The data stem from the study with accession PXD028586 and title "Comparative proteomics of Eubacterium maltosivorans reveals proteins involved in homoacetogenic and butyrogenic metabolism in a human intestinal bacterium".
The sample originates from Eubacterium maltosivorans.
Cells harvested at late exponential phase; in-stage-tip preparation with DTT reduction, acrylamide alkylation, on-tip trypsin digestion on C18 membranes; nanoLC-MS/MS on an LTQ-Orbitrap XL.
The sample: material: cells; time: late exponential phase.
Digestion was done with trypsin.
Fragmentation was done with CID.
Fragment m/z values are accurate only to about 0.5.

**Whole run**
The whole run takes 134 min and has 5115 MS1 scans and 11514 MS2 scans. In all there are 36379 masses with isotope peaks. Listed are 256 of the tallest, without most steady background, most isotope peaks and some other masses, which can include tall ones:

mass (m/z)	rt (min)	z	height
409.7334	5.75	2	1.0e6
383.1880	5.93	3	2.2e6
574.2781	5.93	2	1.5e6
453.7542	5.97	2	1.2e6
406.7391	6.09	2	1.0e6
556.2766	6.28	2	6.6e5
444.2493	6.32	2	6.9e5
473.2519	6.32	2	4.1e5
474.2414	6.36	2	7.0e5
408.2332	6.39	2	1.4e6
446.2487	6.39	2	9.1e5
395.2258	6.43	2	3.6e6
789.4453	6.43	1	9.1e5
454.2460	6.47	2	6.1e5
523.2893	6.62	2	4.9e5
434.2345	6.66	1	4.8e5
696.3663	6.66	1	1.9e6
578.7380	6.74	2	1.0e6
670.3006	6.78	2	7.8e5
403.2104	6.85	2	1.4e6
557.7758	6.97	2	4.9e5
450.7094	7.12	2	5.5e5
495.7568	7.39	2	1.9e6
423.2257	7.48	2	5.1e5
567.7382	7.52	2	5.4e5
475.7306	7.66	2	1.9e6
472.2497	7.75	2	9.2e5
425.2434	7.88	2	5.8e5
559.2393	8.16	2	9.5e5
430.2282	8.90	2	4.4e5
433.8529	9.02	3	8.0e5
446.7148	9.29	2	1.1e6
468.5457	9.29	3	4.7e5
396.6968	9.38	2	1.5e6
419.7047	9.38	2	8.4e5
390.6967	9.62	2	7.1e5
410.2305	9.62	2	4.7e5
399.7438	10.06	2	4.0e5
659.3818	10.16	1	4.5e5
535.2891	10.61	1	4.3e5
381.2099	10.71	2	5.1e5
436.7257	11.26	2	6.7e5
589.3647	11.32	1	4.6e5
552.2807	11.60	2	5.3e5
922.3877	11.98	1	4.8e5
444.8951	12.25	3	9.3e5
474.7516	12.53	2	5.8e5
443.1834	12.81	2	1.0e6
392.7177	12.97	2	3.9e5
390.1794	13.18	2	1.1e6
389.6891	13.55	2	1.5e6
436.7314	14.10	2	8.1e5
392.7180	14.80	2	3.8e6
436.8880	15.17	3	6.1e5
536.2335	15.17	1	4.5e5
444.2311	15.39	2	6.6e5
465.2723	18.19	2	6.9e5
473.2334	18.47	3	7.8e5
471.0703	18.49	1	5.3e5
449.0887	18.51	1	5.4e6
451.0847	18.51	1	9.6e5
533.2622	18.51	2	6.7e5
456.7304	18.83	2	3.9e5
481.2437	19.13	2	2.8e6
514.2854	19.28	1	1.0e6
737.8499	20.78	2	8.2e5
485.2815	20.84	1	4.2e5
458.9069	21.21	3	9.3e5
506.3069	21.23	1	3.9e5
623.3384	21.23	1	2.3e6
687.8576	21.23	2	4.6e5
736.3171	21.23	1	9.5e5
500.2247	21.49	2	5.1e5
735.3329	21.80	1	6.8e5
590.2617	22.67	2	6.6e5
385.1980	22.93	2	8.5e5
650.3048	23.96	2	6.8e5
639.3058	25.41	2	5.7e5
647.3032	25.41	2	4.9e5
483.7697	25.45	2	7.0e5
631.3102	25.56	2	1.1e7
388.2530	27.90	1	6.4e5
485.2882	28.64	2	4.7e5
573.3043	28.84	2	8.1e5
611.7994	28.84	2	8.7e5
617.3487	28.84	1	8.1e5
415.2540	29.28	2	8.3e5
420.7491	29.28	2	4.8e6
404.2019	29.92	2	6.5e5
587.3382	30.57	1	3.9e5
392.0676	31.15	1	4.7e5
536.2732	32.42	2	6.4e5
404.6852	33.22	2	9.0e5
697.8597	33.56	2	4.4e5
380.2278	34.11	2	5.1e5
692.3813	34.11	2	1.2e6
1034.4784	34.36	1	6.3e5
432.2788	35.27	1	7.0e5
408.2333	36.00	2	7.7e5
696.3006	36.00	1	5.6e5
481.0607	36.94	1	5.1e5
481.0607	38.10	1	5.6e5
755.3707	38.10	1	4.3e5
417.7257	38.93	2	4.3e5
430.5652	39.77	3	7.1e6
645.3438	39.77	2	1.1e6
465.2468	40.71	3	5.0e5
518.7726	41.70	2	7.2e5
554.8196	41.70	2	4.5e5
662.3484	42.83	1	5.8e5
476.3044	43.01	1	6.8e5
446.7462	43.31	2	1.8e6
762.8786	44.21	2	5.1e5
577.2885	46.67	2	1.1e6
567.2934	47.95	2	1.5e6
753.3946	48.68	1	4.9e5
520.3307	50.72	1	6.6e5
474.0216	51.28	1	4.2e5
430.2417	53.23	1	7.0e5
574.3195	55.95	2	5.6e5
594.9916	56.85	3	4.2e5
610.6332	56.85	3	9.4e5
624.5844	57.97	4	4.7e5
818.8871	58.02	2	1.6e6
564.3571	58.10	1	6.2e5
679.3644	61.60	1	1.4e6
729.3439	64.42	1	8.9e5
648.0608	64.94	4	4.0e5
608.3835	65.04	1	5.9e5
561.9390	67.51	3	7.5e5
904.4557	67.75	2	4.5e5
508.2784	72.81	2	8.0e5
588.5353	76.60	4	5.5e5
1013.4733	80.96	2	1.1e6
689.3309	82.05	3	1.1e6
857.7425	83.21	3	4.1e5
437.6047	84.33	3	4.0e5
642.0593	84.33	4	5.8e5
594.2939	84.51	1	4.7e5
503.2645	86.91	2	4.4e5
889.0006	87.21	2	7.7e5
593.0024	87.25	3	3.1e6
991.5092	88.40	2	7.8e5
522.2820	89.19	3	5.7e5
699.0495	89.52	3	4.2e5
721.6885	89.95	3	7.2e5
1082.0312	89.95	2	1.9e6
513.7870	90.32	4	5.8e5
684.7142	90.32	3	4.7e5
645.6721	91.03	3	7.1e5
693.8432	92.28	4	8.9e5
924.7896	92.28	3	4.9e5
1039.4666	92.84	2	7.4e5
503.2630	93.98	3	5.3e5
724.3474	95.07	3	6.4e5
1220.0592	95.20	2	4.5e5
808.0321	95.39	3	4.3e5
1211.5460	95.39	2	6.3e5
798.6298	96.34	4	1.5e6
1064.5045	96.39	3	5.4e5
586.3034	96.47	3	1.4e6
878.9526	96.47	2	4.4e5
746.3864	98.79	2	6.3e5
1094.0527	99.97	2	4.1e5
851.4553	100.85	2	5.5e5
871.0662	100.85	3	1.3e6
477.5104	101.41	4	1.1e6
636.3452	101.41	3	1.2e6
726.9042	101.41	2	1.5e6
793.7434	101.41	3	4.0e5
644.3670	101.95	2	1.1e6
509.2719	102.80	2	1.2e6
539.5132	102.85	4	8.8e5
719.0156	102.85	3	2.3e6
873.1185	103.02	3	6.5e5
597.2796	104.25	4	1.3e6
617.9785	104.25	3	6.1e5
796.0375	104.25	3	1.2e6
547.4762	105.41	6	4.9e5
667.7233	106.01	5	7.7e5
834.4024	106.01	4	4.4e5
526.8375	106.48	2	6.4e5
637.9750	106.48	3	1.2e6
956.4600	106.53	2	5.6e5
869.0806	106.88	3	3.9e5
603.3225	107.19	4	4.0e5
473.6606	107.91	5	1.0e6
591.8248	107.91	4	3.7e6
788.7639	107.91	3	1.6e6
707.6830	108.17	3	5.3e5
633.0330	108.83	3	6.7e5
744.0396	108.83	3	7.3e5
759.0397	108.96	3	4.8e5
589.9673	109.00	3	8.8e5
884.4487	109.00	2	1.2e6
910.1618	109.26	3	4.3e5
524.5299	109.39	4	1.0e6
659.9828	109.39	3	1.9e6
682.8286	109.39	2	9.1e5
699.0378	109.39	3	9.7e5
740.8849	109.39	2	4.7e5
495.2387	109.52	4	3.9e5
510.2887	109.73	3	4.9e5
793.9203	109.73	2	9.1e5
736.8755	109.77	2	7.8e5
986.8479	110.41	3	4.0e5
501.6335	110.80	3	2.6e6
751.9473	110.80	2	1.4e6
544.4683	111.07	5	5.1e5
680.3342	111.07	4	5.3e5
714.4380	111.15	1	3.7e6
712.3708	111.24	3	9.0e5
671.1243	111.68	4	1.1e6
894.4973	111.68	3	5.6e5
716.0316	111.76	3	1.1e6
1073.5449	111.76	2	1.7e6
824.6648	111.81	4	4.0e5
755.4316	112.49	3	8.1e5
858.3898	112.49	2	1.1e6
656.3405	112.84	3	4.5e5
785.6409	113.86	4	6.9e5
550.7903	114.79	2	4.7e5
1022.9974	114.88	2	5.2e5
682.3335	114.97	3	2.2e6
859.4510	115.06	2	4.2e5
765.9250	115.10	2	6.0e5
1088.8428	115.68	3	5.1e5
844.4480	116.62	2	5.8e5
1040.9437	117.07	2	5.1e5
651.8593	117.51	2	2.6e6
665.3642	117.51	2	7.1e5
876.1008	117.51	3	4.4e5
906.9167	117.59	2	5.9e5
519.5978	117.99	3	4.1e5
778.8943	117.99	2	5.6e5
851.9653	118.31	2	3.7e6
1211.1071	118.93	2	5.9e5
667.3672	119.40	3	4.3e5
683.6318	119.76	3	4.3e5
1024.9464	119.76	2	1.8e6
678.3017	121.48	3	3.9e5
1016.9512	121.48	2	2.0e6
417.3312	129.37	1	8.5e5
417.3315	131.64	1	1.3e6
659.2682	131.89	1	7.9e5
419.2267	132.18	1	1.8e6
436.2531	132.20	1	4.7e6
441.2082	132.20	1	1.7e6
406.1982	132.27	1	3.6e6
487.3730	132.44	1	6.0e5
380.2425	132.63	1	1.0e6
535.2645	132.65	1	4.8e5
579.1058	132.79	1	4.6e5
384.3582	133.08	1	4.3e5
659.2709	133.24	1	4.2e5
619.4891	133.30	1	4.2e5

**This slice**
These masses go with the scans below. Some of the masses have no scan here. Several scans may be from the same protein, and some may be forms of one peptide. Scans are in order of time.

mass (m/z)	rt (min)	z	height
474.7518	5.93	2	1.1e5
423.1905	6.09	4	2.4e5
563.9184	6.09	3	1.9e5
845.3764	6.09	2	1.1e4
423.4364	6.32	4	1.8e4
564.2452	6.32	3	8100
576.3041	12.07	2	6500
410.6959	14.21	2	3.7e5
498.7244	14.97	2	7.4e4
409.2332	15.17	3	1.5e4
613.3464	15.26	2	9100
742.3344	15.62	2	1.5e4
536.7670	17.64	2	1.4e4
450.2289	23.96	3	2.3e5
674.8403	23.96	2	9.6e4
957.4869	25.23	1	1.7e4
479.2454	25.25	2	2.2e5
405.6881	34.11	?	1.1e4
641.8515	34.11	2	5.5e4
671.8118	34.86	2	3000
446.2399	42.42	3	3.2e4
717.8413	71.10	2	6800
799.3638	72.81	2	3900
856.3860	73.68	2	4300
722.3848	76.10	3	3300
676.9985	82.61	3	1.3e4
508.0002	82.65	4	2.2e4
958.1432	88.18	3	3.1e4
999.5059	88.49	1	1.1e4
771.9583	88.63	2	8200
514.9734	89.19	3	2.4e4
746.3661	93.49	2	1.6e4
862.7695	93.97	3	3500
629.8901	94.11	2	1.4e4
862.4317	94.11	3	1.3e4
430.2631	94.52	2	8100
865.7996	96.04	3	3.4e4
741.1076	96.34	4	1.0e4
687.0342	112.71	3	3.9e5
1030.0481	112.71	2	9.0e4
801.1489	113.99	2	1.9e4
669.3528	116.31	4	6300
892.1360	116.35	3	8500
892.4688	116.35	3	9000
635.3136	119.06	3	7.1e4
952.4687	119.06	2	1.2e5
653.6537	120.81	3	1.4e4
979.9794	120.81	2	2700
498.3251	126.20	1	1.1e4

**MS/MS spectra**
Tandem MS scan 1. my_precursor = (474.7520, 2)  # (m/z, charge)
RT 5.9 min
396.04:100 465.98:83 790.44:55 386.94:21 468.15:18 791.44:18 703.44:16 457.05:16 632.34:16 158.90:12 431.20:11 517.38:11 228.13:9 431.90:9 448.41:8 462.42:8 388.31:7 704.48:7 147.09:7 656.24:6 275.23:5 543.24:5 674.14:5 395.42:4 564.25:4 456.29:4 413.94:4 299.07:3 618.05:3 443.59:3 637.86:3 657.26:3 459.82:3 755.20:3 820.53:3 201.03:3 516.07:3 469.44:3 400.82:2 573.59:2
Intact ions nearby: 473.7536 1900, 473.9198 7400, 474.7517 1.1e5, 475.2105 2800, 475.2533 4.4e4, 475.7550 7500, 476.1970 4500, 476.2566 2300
First choice: SASADEIKK - very high, 99%
From: Chaperone protein DnaJ (dnaJ, A0A4P9CCK5)
Interpreted peaks: 147.09: y1; 158.90: b2; 228.13: b3-18; 275.23: y2; 299.07: b4-18; 386.94: y7-18^2+; 388.31: y3; 396.04: y7^2+; 431.20: y8^2+; 465.98: precursor-18^2+; 517.38: y4; 543.24: b6-18; 632.34: y5; 656.24: b7-18; 657.26: b7-18 13C; 703.44: y6; 704.48: y6 13C; 790.44: y7; 791.44: y7 13C

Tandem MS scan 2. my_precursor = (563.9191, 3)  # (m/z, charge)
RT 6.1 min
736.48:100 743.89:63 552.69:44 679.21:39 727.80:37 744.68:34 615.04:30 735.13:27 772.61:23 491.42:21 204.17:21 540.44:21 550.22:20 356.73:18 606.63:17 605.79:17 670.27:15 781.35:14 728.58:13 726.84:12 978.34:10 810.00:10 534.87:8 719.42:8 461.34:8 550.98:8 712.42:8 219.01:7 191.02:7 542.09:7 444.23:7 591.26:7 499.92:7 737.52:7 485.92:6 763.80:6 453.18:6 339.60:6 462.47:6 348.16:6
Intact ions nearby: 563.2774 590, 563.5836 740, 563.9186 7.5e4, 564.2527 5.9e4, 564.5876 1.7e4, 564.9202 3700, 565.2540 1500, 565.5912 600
First choice: AFDKETGNDNHQEGK - very high, 99%
From: Chaperone protein DnaJ (dnaJ, A0A4P9CCK5)
Interpreted peaks: 191.02: a2; 204.17: y2; 219.01: b2; 356.73: y6^2+; 461.34: y4; 491.42: y13^3+ or y9-17^2+; 499.92: y9^2+; 540.44: y14^3+; 550.22: y10^2+; 591.26: b5; 605.79: y11-18^2+; 615.04: y11^2+; 679.21: y12^2+ or b12^2+; 712.42: y6; 736.48: y13^2+; 743.89: b13^2+; 772.61: b14^2+; 810.00: y14^2+; 978.34: b9

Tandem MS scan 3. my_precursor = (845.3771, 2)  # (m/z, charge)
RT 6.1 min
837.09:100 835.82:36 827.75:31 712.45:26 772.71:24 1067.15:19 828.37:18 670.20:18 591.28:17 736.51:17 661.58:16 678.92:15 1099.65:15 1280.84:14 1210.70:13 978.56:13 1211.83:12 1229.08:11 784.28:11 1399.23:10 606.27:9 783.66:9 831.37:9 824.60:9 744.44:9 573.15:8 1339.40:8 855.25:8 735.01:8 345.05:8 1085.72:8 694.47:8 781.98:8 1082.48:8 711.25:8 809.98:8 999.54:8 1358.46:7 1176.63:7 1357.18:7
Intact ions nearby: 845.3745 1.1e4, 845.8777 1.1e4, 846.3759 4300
Same neutral mass as scan 2, in a different charge state and at about the same time. Recurring here: that scan's b5, b9, b14^2+, y6, y13^2+ and y14^2+.
First choice: AFDKETGNDNHQEGK - very high, 99%
From: Chaperone protein DnaJ (dnaJ, A0A4P9CCK5)
Interpreted peaks: 591.28: b5; 678.92: y12^2+; 694.47: y6-18; 712.45: y6; 736.51: y13^2+; 772.71: b14^2+; 809.98: y14^2+; 827.75: y7; 978.56: b9; 1082.48: y10-17; 1099.65: y10; 1210.70: y11-18; 1211.83: y11-18 13C

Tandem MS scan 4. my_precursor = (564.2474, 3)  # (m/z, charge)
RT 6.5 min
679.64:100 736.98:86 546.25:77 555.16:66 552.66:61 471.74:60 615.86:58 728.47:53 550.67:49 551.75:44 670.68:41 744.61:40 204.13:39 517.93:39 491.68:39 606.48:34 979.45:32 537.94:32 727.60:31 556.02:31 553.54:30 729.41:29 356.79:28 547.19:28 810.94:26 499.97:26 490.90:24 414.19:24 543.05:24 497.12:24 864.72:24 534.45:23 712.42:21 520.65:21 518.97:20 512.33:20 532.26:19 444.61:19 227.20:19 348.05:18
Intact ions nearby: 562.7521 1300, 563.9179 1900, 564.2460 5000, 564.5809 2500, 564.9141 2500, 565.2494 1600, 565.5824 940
Relative to scan 2, this peptide measures about 0.98 Da heavier. The peaks in common include that scan's y2, y6, y6^2+, y9^2+, y10^2+ and y13^2+.
First choice: AFDKETGN[+0.9840]DNHQEGK - high, 95%
From: Chaperone protein DnaJ (dnaJ, A0A4P9CCK5)
Interpreted peaks: 204.13: y2; 356.79: y6^2+; 414.19: y7^2+; 471.74: y8^2+; 499.97: y9^2+; 550.67: y10^2+; 679.64: y12^2+ or b12^2+; 712.42: y6; 736.98: y13^2+; 744.61: b13^2+; 979.45: b9

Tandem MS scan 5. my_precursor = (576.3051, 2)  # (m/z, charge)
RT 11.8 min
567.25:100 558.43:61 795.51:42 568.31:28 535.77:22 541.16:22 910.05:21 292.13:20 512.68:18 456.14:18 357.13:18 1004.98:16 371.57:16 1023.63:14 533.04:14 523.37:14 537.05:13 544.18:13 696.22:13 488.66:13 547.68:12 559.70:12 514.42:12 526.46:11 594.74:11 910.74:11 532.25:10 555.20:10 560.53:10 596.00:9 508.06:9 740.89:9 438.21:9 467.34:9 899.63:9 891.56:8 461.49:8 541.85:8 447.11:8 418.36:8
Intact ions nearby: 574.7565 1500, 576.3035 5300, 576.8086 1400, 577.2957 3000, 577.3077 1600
First choice: AGIDNSGVYKK - very high, 99%
From: MurNAc-LAA domain-containing protein (CPZ25_009740, A0A4P9C869)
Interpreted peaks: 357.13: b4; 438.21: y3; 447.11: y8-18^2+; 456.14: y8^2+; 512.68: y9^2+; 541.16: y10^2+ or b6-17; 558.43: b6; 567.25: precursor-18^2+; 795.51: y7; 910.74: y8; 1023.63: y9

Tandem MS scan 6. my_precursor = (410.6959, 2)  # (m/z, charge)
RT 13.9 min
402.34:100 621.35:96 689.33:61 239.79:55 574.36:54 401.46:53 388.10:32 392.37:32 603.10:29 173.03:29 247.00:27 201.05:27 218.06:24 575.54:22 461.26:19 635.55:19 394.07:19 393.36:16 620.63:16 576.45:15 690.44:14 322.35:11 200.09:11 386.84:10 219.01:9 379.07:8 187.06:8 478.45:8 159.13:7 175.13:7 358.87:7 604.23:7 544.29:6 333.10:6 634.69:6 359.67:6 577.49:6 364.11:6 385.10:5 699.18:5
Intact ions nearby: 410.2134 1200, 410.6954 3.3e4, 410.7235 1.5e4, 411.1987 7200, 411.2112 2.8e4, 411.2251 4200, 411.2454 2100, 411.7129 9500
First choice: MDIQDAK - very high, 98%
From: Electron transfer flavoprotein subunit alpha/FixB family protein (CPZ25_015220, A0A4P9CCM2)
Interpreted peaks: 200.09: y2-18; 201.05: y2-17; 218.06: y2; 247.00: b2; 333.10: y3; 401.46: precursor-18^2+; 461.26: y4; 574.36: y5; 575.54: y5 13C; 603.10: b5; 604.23: b5 13C; 689.33: y6; 690.44: y6 13C

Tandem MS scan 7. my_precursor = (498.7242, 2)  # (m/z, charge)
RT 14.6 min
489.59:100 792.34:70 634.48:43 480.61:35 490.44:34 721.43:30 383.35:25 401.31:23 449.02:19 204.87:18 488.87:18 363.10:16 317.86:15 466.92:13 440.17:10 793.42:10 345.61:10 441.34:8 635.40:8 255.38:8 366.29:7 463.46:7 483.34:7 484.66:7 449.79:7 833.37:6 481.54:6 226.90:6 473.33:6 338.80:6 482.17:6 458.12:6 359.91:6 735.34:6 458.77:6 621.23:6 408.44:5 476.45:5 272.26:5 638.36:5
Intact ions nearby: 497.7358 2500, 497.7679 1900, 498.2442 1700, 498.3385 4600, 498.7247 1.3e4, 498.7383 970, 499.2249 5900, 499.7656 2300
First choice: GM[+15.9949]ASPENFK - very high, 99%
From: Electron transfer flavoprotein subunit alpha/FixB family protein (CPZ25_015220, A0A4P9CCM2)
Interpreted peaks: 204.87: b2; 317.86: y5^2+; 363.10: b4; 489.59: precursor-18^2+; 634.48: y5; 635.40: y5 13C; 721.43: y6; 792.34: y7; 793.42: y7 13C; 833.37: b8-17

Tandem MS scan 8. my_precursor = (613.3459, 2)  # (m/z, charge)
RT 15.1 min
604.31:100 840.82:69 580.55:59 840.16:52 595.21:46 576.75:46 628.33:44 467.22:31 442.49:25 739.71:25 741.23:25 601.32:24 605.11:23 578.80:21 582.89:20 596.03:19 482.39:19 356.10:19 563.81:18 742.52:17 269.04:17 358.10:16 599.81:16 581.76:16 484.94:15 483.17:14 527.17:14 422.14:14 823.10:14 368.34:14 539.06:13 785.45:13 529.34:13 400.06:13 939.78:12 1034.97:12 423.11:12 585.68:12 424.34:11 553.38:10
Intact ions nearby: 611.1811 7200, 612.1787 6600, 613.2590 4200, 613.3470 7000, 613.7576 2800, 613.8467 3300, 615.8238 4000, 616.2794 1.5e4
First choice: AGTGVVIVSHSAK - very high, 99%
From: phosphoenolpyruvate--glycerone phosphotransferase (CPZ25_014545, A0A4P9CCB3)
Interpreted peaks: 269.04: b4-18; 358.10: a5; 467.22: b6-18; 529.34: y5; 604.31: precursor-18^2+; 628.33: y6; 741.23: y7; 840.16: y8

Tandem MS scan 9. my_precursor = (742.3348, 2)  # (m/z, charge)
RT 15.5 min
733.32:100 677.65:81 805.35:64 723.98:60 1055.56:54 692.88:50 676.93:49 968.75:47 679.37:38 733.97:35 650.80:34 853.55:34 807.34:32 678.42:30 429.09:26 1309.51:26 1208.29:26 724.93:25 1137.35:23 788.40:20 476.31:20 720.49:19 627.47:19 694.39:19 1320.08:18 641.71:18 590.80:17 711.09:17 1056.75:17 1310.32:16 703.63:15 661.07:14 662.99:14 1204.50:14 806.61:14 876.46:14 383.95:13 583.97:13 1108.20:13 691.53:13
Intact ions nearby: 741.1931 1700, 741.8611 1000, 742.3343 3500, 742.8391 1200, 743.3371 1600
First choice: LADESYQSNEATR - very high, 99%
From: MurNAc-LAA domain-containing protein (CPZ25_009740, A0A4P9C869)
Interpreted peaks: 429.09: b4; 476.31: y4; 583.97: y10-18^2+; 677.65: y6; 679.37: b6; 733.32: precursor-18^2+; 788.40: y7-17; 805.35: y7; 807.34: b7; 876.46: b8-18; 968.75: y8; 1055.56: y9; 1056.75: y9 13C; 1137.35: b10; 1208.29: b11; 1309.51: b12; 1310.32: b12 13C

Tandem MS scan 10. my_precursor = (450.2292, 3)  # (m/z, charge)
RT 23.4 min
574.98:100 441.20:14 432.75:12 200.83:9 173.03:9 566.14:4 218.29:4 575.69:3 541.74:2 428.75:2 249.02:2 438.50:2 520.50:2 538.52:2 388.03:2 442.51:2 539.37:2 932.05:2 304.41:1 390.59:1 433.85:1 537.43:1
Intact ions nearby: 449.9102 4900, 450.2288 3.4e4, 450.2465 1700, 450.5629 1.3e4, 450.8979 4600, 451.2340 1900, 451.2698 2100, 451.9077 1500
First choice: TVAEKMDIQDAK - high, 90%
From: Electron transfer flavoprotein subunit alpha/FixB family protein (CPZ25_015220, A0A4P9CCM2)
Interpreted peaks: 173.03: a2; 218.29: y2; 574.98: y10^2+

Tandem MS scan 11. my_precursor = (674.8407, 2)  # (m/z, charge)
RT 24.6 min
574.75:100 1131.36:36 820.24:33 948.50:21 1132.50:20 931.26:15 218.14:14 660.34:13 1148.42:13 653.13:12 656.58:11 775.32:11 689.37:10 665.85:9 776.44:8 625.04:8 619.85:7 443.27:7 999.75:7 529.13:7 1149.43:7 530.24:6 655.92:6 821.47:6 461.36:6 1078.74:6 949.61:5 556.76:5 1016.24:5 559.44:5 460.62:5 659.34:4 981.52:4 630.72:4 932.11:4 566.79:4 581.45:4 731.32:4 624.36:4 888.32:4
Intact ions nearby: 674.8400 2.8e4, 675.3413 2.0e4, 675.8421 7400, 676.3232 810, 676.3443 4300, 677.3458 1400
Against scan 6, the neutral mass is about 528.29 Da heavier. Shared peaks include scan 6's y2, y4 and y6. Moved by the same mass: that scan's b2 to 775.32 (b7 here), b5 to 1131.36 (b10 here).
First choice: TVAEKMDIQDAK - very high, 99%
From: Electron transfer flavoprotein subunit alpha/FixB family protein (CPZ25_015220, A0A4P9CCM2)
Interpreted peaks: 218.14: y2; 443.27: y4-18; 461.36: y4; 529.13: b5; 574.75: y10^2+; 624.36: y11^2+; 660.34: b6; 665.85: precursor-18^2+; 689.37: y6; 775.32: b7; 820.24: y7; 888.32: b8; 948.50: y8; 949.61: y8 13C; 1131.36: b10; 1132.50: b10 13C; 1148.42: y10; 1149.43: y10 13C

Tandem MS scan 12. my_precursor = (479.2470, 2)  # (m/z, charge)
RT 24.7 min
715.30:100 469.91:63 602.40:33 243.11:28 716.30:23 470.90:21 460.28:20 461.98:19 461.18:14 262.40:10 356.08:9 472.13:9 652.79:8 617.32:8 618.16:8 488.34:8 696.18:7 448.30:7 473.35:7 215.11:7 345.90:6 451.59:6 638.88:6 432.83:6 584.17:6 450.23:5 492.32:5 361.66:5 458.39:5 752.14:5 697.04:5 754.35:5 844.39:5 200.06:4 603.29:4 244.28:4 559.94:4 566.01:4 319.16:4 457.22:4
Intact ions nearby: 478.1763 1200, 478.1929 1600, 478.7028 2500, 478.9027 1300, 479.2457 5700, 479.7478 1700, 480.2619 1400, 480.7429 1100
First choice: LEINPEDK - very high, 99%
From: Electron transfer flavoprotein subunit alpha/FixB family protein (CPZ25_015220, A0A4P9CCM2)
Interpreted peaks: 215.11: a2; 243.11: b2; 262.40: y2; 356.08: b3; 469.91: precursor-18^2+; 488.34: y4; 584.17: y5-18; 602.40: y5; 603.29: y5 13C; 696.18: b6; 715.30: y6; 716.30: y6 13C; 844.39: y7

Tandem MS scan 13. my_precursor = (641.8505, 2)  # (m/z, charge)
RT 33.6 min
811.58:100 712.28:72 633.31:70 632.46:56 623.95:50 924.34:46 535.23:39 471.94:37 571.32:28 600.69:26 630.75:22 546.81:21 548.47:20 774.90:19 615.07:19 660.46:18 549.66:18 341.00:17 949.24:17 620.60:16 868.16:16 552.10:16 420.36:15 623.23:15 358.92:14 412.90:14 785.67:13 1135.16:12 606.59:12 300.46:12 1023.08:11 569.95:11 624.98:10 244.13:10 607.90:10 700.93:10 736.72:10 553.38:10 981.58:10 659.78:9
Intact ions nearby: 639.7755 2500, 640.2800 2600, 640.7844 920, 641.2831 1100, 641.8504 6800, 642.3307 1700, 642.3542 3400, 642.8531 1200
First choice: TASVIVPEANPGK - high, 90%
From: MurNAc-LAA domain-containing protein (CPZ25_009740, A0A4P9C869)
Interpreted peaks: 341.00: b4-18; 358.92: b4; 471.94: b5; 571.32: b6; 615.07: y6; 632.46: precursor-18^2+; 712.28: y7; 811.58: y8; 868.16: b9; 924.34: y9

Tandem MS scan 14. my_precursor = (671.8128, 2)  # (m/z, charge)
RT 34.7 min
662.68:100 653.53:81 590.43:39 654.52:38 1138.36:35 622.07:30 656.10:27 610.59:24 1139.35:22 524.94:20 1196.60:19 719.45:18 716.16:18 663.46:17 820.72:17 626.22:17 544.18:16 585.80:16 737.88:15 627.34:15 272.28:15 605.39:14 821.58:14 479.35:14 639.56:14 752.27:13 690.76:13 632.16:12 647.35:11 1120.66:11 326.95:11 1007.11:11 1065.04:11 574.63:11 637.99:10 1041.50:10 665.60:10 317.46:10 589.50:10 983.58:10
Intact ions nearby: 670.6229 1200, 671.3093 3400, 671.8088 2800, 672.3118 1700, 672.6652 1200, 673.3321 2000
First choice: GDEGYTESSVIGK with an M+1 precursor - very high, 99%
From: Penicillin-binding transpeptidase domain-containing protein (CPZ25_003095, A0A4P9C4U1)
Interpreted peaks: 317.46: y3; 590.43: y6; 605.39: b6-18; 662.68: precursor-18^2+; 719.45: y7; 752.27: b7; 820.72: y8; 983.58: y9; 1120.66: b11-18; 1138.36: b11; 1139.35: b11 13C

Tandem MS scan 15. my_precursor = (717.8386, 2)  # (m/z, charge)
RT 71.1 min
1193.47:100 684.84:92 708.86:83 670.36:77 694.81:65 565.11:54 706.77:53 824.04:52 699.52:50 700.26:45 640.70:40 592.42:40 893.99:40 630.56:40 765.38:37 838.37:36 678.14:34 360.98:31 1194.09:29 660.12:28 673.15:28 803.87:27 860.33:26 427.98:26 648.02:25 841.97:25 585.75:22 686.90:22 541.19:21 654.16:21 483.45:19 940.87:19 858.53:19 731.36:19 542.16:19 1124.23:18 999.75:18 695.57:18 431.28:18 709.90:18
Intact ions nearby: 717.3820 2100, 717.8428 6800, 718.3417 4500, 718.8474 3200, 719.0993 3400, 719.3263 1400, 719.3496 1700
First choice: IQDAIESLEDC[+71.0371]K - very high, 99%
From: phosphoenolpyruvate--glycerone phosphotransferase (CPZ25_014545, A0A4P9CCB3)
Interpreted peaks: 427.98: b4; 541.19: b5; 565.11: y4; 660.12: y5-18; 670.36: b6; 678.14: y5; 708.86: precursor-18^2+; 765.38: y6; 893.99: y7; 1193.47: y10

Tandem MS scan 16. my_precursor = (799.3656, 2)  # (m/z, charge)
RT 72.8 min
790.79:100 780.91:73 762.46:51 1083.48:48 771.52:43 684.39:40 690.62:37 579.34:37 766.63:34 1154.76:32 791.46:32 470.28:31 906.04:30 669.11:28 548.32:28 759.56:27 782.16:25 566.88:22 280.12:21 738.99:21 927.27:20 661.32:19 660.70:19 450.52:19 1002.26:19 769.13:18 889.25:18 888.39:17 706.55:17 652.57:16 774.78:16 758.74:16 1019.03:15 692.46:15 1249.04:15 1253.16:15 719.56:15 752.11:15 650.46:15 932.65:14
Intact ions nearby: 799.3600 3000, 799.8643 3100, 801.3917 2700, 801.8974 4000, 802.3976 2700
First choice: EANEAYEVLSDETK - high, 90%
From: Chaperone protein DnaJ (dnaJ, A0A4P9CCK5)
Interpreted peaks: 579.34: y5; 650.46: a6; 661.32: b6-17; 692.46: y6; 790.79: precursor-18^2+; 791.46: y7; 888.39: b8-18; 889.25: b8-17; 1083.48: y9; 1154.76: y10

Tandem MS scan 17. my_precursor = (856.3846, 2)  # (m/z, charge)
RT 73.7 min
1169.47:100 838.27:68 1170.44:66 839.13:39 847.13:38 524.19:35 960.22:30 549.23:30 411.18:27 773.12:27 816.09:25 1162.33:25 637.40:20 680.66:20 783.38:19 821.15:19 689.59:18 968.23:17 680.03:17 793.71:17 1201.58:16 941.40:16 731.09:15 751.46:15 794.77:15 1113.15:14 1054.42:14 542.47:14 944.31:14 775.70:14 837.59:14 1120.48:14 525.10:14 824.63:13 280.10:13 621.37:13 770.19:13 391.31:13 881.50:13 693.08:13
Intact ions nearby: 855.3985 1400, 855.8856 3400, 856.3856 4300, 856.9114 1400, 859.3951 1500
First choice: ENANIDSDTAMGTMLK with an M+1 precursor - high, 90%
From: Anaerobic ribonucleoside triphosphate reductase (CPZ25_018590, A0A4V1GMG8)
Interpreted peaks: 391.31: y3; 411.18: b4-18; 524.19: b5-18; 549.23: y5; 680.03: y6; 751.46: y7; 847.13: precursor-18^2+; 960.22: b9; 1054.42: y10; 1162.33: b11; 1169.47: y11; 1170.44: y11 13C

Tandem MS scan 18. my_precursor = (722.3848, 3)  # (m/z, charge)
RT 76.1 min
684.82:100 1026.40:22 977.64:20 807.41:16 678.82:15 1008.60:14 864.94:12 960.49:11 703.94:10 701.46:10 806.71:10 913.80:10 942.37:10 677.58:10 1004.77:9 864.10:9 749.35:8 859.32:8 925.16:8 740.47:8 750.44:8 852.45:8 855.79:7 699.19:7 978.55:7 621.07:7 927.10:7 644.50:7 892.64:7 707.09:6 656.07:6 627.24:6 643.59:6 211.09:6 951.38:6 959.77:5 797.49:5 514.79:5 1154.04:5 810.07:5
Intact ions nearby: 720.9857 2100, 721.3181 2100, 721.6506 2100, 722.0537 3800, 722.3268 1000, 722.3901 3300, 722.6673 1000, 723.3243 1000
First choice: IPAGVDN[+0.9840]GSILPLRGEGNTGAR - moderate, 70% / IPAGVDNGSILPLRGEGNTGAR with an M+1 precursor - very low, 15%
From: Chaperone protein DnaJ (dnaJ, A0A4P9CCK5)
Interpreted peaks (top candidate): 211.09: b2; 621.07: y12^2+; 677.58: y13^2+; 684.82: y21^3+; 740.47: y15-18^2+; 749.35: y15^2+; 807.41: y16^2+; 913.80: y18^2+; 942.37: y19^2+; 960.49: b20^2+; 1026.40: y21^2+

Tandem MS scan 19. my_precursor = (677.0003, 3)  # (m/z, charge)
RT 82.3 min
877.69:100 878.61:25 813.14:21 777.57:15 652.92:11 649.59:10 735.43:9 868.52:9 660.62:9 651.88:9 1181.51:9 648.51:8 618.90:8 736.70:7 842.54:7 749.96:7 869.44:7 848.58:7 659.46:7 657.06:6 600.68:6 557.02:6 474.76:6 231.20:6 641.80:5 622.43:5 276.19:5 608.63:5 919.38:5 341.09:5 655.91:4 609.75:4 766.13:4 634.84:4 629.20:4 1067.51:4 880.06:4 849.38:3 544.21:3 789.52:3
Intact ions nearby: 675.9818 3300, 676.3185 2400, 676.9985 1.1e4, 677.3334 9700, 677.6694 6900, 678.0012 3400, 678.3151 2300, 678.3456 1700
First choice: FKEANEAYEVLSDETKR - very high, 99%
From: Chaperone protein DnaJ (dnaJ, A0A4P9CCK5)
Interpreted peaks: 276.19: b2; 648.51: y5; 655.91: y11^2+; 735.43: y6; 777.57: y13^2+; 813.14: y14^2+; 848.58: y7; 849.38: y7 13C; 868.52: y15-18^2+; 877.69: y15^2+; 1181.51: b10

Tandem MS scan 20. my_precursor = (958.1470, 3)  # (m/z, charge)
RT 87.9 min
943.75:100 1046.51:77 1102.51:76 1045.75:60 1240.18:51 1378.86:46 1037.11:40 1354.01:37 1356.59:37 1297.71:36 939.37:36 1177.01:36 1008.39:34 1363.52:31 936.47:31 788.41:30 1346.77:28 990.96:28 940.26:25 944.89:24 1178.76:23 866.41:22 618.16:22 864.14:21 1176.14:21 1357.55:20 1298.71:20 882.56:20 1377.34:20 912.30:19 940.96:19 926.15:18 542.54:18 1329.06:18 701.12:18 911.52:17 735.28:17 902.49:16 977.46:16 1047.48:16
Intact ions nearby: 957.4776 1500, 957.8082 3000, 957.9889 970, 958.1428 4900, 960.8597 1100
First choice: not identified

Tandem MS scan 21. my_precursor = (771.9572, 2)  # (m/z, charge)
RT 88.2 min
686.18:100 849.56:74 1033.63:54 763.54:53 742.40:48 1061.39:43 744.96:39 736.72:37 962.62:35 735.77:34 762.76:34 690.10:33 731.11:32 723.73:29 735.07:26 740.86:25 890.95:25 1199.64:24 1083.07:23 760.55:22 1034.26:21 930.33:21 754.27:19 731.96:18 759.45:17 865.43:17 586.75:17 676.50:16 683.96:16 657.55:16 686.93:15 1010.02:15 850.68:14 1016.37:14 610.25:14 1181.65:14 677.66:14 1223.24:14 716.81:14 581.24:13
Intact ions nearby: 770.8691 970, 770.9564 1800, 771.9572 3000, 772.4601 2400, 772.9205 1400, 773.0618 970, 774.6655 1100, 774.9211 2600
First choice: ATPVIVINPGHLVGR - very high, 99%
From: MurNAc-LAA domain-containing protein (CPZ25_009740, A0A4P9C869)
Interpreted peaks: 581.24: y5 or b6; 676.50: b7-18; 686.18: y13^2+; 735.77: y7; 736.72: y14^2+; 762.76: precursor-18^2+; 849.56: y8; 850.68: y8 13C; 962.62: y9; 1061.39: y10

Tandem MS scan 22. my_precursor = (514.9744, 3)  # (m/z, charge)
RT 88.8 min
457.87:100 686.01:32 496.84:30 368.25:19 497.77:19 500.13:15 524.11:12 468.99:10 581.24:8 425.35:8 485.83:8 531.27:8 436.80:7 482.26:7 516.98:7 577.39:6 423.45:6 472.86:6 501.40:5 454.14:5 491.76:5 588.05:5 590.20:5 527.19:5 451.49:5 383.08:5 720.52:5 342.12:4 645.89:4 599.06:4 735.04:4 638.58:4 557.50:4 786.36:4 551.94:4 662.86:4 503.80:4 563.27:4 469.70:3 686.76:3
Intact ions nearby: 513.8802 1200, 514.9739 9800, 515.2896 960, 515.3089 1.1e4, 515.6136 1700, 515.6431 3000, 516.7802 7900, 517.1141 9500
First choice: ATPVIVINPGHLVGR - very high, 99%
From: MurNAc-LAA domain-containing protein (CPZ25_009740, A0A4P9C869)
Interpreted peaks: 368.25: y7^2+; 457.87: y13^3+; 482.26: b5; 531.27: y10^2+; 686.01: y13^2+

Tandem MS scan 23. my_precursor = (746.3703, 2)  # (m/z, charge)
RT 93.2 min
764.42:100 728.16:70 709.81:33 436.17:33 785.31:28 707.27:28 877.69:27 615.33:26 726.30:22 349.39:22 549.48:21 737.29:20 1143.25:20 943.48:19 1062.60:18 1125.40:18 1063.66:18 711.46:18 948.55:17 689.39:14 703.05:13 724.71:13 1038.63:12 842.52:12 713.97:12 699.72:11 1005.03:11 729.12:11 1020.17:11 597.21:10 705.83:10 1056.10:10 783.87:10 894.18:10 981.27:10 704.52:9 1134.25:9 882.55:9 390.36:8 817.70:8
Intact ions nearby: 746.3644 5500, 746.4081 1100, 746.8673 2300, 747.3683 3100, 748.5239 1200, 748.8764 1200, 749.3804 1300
First choice: EDLADALGGTISSSR - very high, 99%
From: Electron transfer flavoprotein subunit alpha/FixB family protein (CPZ25_015220, A0A4P9CCM2)
Interpreted peaks: 349.39: y3; 436.17: y4; 549.48: y5; 597.21: b6-18; 615.33: b6; 689.39: y7-18; 707.27: y7; 728.16: b7; 729.12: b7 13C; 737.29: precursor-18^2+; 764.42: y8; 785.31: b8; 842.52: b9; 877.69: y9; 943.48: b10; 948.55: y10; 1038.63: b11-18

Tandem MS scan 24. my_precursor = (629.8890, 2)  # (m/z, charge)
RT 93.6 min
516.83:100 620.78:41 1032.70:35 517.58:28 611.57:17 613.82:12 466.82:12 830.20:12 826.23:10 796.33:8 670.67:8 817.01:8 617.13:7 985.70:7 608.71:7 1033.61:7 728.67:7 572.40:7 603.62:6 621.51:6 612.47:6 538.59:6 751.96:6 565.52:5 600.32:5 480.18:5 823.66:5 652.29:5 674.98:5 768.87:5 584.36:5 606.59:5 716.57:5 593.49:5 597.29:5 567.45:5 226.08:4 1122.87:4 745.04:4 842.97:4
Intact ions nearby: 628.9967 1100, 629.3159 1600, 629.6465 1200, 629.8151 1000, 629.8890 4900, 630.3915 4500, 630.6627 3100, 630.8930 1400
First choice: ILPLFTEAVKK - low, 60%
From: Electron transfer flavoprotein subunit alpha/FixB family protein (CPZ25_015220, A0A4P9CCM2), if the peptide is right
Interpreted peaks: 516.83: y9^2+; 584.36: b5; 620.78: precursor-18^2+; 796.33: b7-18; 1032.70: y9; 1033.61: y9 13C

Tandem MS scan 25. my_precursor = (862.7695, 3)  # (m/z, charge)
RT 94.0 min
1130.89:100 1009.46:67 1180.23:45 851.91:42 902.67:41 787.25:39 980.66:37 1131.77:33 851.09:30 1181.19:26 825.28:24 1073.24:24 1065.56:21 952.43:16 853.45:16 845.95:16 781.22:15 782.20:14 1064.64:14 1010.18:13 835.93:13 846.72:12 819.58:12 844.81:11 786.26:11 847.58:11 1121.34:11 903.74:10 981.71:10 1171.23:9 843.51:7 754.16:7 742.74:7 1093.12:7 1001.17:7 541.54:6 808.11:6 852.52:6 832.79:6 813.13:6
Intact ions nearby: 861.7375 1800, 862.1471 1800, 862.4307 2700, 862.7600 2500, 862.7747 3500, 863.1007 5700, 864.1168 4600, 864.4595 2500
First choice: ILVDQGGVDNYQDAAGNWIQRPR with an M+1 precursor - moderate, 75% / ILVDQGGVDNYQDAAGN[+0.9840]WIQRPR - very low, 5%
From: Penicillin-binding transpeptidase domain-containing protein (CPZ25_003095, A0A4P9C4U1)
Interpreted peaks (top candidate): 754.16: y20^3+; 787.25: y21^3+; 835.93: y14-18^2+; 844.81: y14^2+; 902.67: y15^2+; 952.43: y16^2+ or y7-17; 980.66: y17^2+; 1009.46: y18^2+; 1073.24: y19^2+; 1130.89: y20^2+; 1171.23: y21-18^2+; 1180.23: y21^2+

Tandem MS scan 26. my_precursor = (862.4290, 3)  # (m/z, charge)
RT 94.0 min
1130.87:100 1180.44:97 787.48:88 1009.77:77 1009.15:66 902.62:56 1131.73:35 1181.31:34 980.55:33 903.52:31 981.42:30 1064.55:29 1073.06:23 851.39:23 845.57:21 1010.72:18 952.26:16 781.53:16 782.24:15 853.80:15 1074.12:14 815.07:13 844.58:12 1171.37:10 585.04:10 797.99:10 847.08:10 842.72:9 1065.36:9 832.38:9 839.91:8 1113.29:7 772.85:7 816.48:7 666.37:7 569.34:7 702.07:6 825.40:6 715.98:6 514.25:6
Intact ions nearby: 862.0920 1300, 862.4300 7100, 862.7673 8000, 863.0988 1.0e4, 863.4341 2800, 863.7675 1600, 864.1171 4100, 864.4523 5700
First choice: ILVDQGGVDNYQDAAGNWIQRPR - very high, 99%
From: Penicillin-binding transpeptidase domain-containing protein (CPZ25_003095, A0A4P9C4U1)
Interpreted peaks: 569.34: b5; 585.04: y10^2+; 666.37: b7-17; 715.98: y19^3+; 782.24: b8; 787.48: y21^3+ or y13^2+; 902.62: y15^2+; 952.26: y16^2+; 980.55: y17^2+; 1009.15: y18^2+; 1073.06: y19^2+; 1130.87: y20^2+; 1180.44: y21^2+

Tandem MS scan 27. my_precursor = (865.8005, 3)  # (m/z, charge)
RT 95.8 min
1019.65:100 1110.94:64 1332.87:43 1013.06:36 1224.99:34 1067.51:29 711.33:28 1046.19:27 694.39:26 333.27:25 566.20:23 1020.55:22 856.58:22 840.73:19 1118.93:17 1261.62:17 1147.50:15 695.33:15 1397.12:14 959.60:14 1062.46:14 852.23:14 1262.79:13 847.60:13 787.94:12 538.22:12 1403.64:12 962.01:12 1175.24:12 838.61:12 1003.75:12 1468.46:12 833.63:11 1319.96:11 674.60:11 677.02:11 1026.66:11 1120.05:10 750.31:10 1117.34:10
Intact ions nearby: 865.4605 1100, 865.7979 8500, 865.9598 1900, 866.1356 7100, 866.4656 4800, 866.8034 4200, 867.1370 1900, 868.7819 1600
First choice: TASVIVPEANPGKITAEELNVSEVK - high, 90%
From: MurNAc-LAA domain-containing protein (CPZ25_009740, A0A4P9C869)
Interpreted peaks: 1013.06: y19^2+; 1062.46: y20^2+ or b11-17; 1067.51: b21^2+; 1110.94: b22^2+; 1117.34: y10; 1118.93: y21^2+; 1224.99: b24^2+

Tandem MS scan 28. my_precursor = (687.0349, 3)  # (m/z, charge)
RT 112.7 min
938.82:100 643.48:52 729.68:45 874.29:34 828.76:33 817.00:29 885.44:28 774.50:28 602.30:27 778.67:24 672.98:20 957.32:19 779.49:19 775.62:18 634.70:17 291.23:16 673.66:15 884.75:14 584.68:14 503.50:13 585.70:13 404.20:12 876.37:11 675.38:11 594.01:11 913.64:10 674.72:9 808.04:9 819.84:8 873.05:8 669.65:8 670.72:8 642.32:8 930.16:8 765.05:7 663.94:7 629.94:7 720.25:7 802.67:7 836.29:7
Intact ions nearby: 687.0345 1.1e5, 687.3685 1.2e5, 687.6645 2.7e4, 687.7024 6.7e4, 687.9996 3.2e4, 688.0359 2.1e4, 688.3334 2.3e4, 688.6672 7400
First choice: GKELANDLDTEVTAVVLGSK - high, 90%
From: Electron transfer flavoprotein subunit alpha/FixB family protein (CPZ25_015220, A0A4P9CCM2)
Interpreted peaks: 291.23: y3; 404.20: y4; 503.50: y5; 594.01: b11^2+; 602.30: y6; 643.48: b12^2+; 673.66: y7; 720.25: b14-18^2+; 729.68: b14^2+; 774.50: y8; 775.62: y8 13C; 828.76: b16^2+; 873.05: y17^2+; 885.44: b17^2+; 913.64: b18^2+; 957.32: b19^2+

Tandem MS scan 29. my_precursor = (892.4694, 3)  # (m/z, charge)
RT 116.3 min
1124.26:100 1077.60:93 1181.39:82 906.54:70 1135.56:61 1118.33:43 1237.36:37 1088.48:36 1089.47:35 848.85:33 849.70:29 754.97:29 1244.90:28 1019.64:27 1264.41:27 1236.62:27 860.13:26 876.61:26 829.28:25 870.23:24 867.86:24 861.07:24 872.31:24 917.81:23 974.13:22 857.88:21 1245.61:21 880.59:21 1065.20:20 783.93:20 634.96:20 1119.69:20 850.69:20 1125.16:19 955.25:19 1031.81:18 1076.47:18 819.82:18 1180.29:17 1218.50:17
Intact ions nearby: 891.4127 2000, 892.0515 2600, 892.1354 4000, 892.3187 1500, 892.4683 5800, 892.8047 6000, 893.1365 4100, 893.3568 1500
First choice: GKELANDLDTEVTAVVLGSKIDAMGK with an M+1 precursor - moderate, 75% / GKELAN[+0.9840]DLDTEVTAVVLGSKIDAMGK - very low, 25%
From: Electron transfer flavoprotein subunit alpha/FixB family protein (CPZ25_015220, A0A4P9CCM2)
Interpreted peaks (top candidate): 860.13: y17^2+; 906.54: y9; 917.81: y18^2+; 974.13: y19^2+; 1019.64: y10; 1031.81: y20^2+; 1077.60: b21^2+; 1088.48: y21^2+; 1124.26: y22^2+; 1135.56: b22^2+; 1245.61: y24^2+

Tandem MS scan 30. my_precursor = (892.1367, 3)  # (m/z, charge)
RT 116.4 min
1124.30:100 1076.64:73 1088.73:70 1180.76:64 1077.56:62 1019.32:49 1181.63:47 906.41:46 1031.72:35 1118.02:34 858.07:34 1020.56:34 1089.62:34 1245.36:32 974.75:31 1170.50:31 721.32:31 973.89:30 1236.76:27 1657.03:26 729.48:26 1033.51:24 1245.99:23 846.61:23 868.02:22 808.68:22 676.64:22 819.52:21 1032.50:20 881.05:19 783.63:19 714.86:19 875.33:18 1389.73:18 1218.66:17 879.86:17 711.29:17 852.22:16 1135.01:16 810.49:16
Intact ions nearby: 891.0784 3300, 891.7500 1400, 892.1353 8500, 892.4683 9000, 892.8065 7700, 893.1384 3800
Relative to scan 28, the neutral mass is about 615.31 Da heavier. Recurring here: that scan's b14^2+. Shifted by that mass, divided by the ion's charge: scan 28's y3 to 906.41 (y9 here), y4 to 1019.32 (y10 here), y8 to 1389.73 (y14 here), y17^2+ to 1180.76 (y23^2+ here).
First choice: GKELANDLDTEVTAVVLGSKIDAMGK - very high, 99%
From: Electron transfer flavoprotein subunit alpha/FixB family protein (CPZ25_015220, A0A4P9CCM2)
Interpreted peaks: 711.29: b7-17; 729.48: b14^2+; 819.52: b16-18^2+; 906.41: y9; 973.89: y19^2+; 1019.32: y10; 1031.72: y20^2+; 1088.73: y21^2+; 1124.30: y22^2+; 1135.01: b22^2+; 1170.50: b23^2+; 1180.76: y23^2+; 1245.36: y24^2+; 1389.73: y14

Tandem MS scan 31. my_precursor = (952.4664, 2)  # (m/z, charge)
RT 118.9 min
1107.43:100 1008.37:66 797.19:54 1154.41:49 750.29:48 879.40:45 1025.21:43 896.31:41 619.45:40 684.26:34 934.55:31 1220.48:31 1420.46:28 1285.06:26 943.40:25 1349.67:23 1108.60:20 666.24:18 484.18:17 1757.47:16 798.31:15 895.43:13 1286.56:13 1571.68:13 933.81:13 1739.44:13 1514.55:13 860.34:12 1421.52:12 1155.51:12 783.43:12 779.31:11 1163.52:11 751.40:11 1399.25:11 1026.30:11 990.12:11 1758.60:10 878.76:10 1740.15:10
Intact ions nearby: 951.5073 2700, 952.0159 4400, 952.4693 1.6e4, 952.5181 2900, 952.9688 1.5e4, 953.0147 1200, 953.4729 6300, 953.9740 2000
First choice: LAEGLAEIVEEMNDGSVK - very high, 99%
From: phosphoenolpyruvate--glycerone phosphotransferase (CPZ25_014545, A0A4P9CCB3)
Interpreted peaks: 484.18: b5; 619.45: y6; 666.24: b7-18; 684.26: b7; 750.29: y7; 751.40: y7 13C; 779.31: b8-18; 797.19: b8; 798.31: b8 13C; 860.34: y16^2+; 879.40: y8; 896.31: b9 or y17^2+; 943.40: precursor-18^2+; 1008.37: y9; 1025.21: b10; 1026.30: b10 13C; 1107.43: y10; 1108.60: y10 13C; 1154.41: b11; 1155.51: b11 13C; 1220.48: y11; 1349.67: y12; 1420.46: y13; 1421.52: y13 13C; 1514.55: b14; 1571.68: b15

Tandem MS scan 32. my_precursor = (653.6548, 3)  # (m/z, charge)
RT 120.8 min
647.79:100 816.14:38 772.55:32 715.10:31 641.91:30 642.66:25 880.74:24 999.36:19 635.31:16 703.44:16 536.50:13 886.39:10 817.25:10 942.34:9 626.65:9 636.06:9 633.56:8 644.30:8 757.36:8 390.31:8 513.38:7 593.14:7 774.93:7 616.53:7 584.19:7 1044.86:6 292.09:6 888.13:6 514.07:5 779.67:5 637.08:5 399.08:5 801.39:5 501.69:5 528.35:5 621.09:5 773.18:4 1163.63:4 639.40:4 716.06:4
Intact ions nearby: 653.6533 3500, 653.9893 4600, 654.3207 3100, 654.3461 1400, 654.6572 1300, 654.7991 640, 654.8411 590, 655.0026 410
First choice: QAESDLMEIYKDLTFR - very high, 99%
From: Anaerobic ribonucleoside triphosphate reductase (CPZ25_018590, A0A4V1GMG8)
Interpreted peaks: 390.31: y6^2+; 399.08: b4-17; 514.07: b5-17; 528.35: y8^2+; 536.50: y4; 644.30: b6; 647.79: precursor-18^3+; 703.44: b12-18^2+; 715.10: y11^2+; 757.36: b7-18; 772.55: y12^2+; 816.14: y13^2+; 880.74: y14^2+; 886.39: b8-18; 942.34: y7; 999.36: b9-18

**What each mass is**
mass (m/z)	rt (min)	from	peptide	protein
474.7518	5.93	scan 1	SASADEIKK	dnaJ
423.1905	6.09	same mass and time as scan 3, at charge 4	AFDKETGNDNHQEGK	dnaJ
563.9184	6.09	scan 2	AFDKETGNDNHQEGK	dnaJ
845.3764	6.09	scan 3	AFDKETGNDNHQEGK	dnaJ
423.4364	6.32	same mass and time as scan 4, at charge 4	AFDKETGN[+0.9840]DNHQEGK	dnaJ
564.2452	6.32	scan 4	AFDKETGN[+0.9840]DNHQEGK	dnaJ
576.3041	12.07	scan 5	AGIDNSGVYKK	MurNAc-LAA domain-containing protein (A0A4P9C869)
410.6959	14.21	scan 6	MDIQDAK	Electron transfer flavoprotein subunit alpha/FixB family protein (A0A4P9CCM2)
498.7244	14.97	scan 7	GM[+15.9949]ASPENFK	Electron transfer flavoprotein subunit alpha/FixB family protein (A0A4P9CCM2)
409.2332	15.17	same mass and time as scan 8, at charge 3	AGTGVVIVSHSAK	phosphoenolpyruvate--glycerone phosphotransferase (A0A4P9CCB3)
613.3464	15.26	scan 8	AGTGVVIVSHSAK	phosphoenolpyruvate--glycerone phosphotransferase (A0A4P9CCB3)
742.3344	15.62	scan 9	LADESYQSNEATR	MurNAc-LAA domain-containing protein (A0A4P9C869)
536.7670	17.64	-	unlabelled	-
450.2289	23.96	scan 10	TVAEKMDIQDAK	Electron transfer flavoprotein subunit alpha/FixB family protein (A0A4P9CCM2)
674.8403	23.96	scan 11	TVAEKMDIQDAK	Electron transfer flavoprotein subunit alpha/FixB family protein (A0A4P9CCM2)
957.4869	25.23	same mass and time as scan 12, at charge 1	LEINPEDK	Electron transfer flavoprotein subunit alpha/FixB family protein (A0A4P9CCM2)
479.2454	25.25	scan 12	LEINPEDK	Electron transfer flavoprotein subunit alpha/FixB family protein (A0A4P9CCM2)
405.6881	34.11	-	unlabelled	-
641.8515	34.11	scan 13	TASVIVPEANPGK	MurNAc-LAA domain-containing protein (A0A4P9C869)
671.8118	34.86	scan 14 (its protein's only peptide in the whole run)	GDEGYTESSVIGK with an M+1 precursor	Penicillin-binding transpeptidase domain-containing protein (A0A4P9C4U1) (rests on one peptide)
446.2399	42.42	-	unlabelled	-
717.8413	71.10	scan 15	IQDAIESLEDC[+71.0371]K	phosphoenolpyruvate--glycerone phosphotransferase (A0A4P9CCB3)
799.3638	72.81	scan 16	EANEAYEVLSDETK	dnaJ
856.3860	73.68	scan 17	ENANIDSDTAMGTMLK with an M+1 precursor	Anaerobic ribonucleoside triphosphate reductase (A0A4V1GMG8)
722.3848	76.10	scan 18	IPAGVDN[+0.9840]GSILPLRGEGNTGAR (uncertain)	dnaJ
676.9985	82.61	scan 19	FKEANEAYEVLSDETKR	dnaJ
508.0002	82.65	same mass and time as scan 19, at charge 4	FKEANEAYEVLSDETKR	dnaJ
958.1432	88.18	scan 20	unlabelled	-
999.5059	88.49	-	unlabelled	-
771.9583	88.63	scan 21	ATPVIVINPGHLVGR	MurNAc-LAA domain-containing protein (A0A4P9C869)
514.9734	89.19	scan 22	ATPVIVINPGHLVGR	MurNAc-LAA domain-containing protein (A0A4P9C869)
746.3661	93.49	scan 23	EDLADALGGTISSSR	Electron transfer flavoprotein subunit alpha/FixB family protein (A0A4P9CCM2)
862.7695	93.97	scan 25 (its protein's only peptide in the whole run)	ILVDQGGVDNYQDAAGNWIQRPR with an M+1 precursor (uncertain)	Penicillin-binding transpeptidase domain-containing protein (A0A4P9C4U1) (rests on one peptide)
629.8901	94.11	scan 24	ILPLFTEAVKK (uncertain)	Electron transfer flavoprotein subunit alpha/FixB family protein (A0A4P9CCM2), if the peptide is right
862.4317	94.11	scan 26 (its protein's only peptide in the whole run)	ILVDQGGVDNYQDAAGNWIQRPR	Penicillin-binding transpeptidase domain-containing protein (A0A4P9C4U1) (rests on one peptide)
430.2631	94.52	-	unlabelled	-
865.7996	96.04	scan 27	TASVIVPEANPGKITAEELNVSEVK	MurNAc-LAA domain-containing protein (A0A4P9C869)
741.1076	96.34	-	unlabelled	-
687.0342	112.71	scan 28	GKELANDLDTEVTAVVLGSK	Electron transfer flavoprotein subunit alpha/FixB family protein (A0A4P9CCM2)
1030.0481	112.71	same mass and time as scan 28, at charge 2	GKELANDLDTEVTAVVLGSK	Electron transfer flavoprotein subunit alpha/FixB family protein (A0A4P9CCM2)
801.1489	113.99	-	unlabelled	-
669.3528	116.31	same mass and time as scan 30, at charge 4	GKELANDLDTEVTAVVLGSKIDAMGK	Electron transfer flavoprotein subunit alpha/FixB family protein (A0A4P9CCM2)
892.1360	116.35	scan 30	GKELANDLDTEVTAVVLGSKIDAMGK	Electron transfer flavoprotein subunit alpha/FixB family protein (A0A4P9CCM2)
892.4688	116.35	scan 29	GKELANDLDTEVTAVVLGSKIDAMGK with an M+1 precursor (uncertain)	Electron transfer flavoprotein subunit alpha/FixB family protein (A0A4P9CCM2)
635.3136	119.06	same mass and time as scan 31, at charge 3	LAEGLAEIVEEMNDGSVK	phosphoenolpyruvate--glycerone phosphotransferase (A0A4P9CCB3)
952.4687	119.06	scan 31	LAEGLAEIVEEMNDGSVK	phosphoenolpyruvate--glycerone phosphotransferase (A0A4P9CCB3)
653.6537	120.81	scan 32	QAESDLMEIYKDLTFR	Anaerobic ribonucleoside triphosphate reductase (A0A4V1GMG8)
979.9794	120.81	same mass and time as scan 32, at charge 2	QAESDLMEIYKDLTFR	Anaerobic ribonucleoside triphosphate reductase (A0A4V1GMG8)
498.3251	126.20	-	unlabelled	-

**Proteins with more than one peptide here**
- Scans 1, 2, 3, 4, 16, 18 and 19: 5 peptides of Chaperone protein DnaJ (dnaJ, A0A4P9CCK5). These scans cover residues 16-24, 48-64, 236-257 and 363-377 of its 388 residues.
- Scans 5, 9, 13, 21, 22 and 27: 5 peptides of MurNAc-LAA domain-containing protein (CPZ25_009740, A0A4P9C869). These scans cover residues 30-44, 147-157, 233-245 and 352-376 of its 975 residues.
- Scans 6, 7, 10, 11, 12, 23, 28, 29 and 30: 7 peptides of Electron transfer flavoprotein subunit alpha/FixB family protein (CPZ25_015220, A0A4P9CCM2). These scans cover residues 31-56, 128-135, 204-215, 223-231 and 234-248 of its 336 residues. Scan 24 may belong here too.
- Scans 8, 15 and 31: 3 peptides of phosphoenolpyruvate--glycerone phosphotransferase (CPZ25_014545, A0A4P9CCB3). These scans cover residues 2-32 and 51-62 of its 132 residues.
- Scans 14, 25 and 26: 2 peptides of Penicillin-binding transpeptidase domain-containing protein (CPZ25_003095, A0A4P9C4U1). These scans cover residues 282-294 and 313-335 of its 686 residues.
- Scans 17 and 32: 2 peptides of Anaerobic ribonucleoside triphosphate reductase (CPZ25_018590, A0A4V1GMG8). These scans cover residues 95-110 and 120-135 of its 774 residues.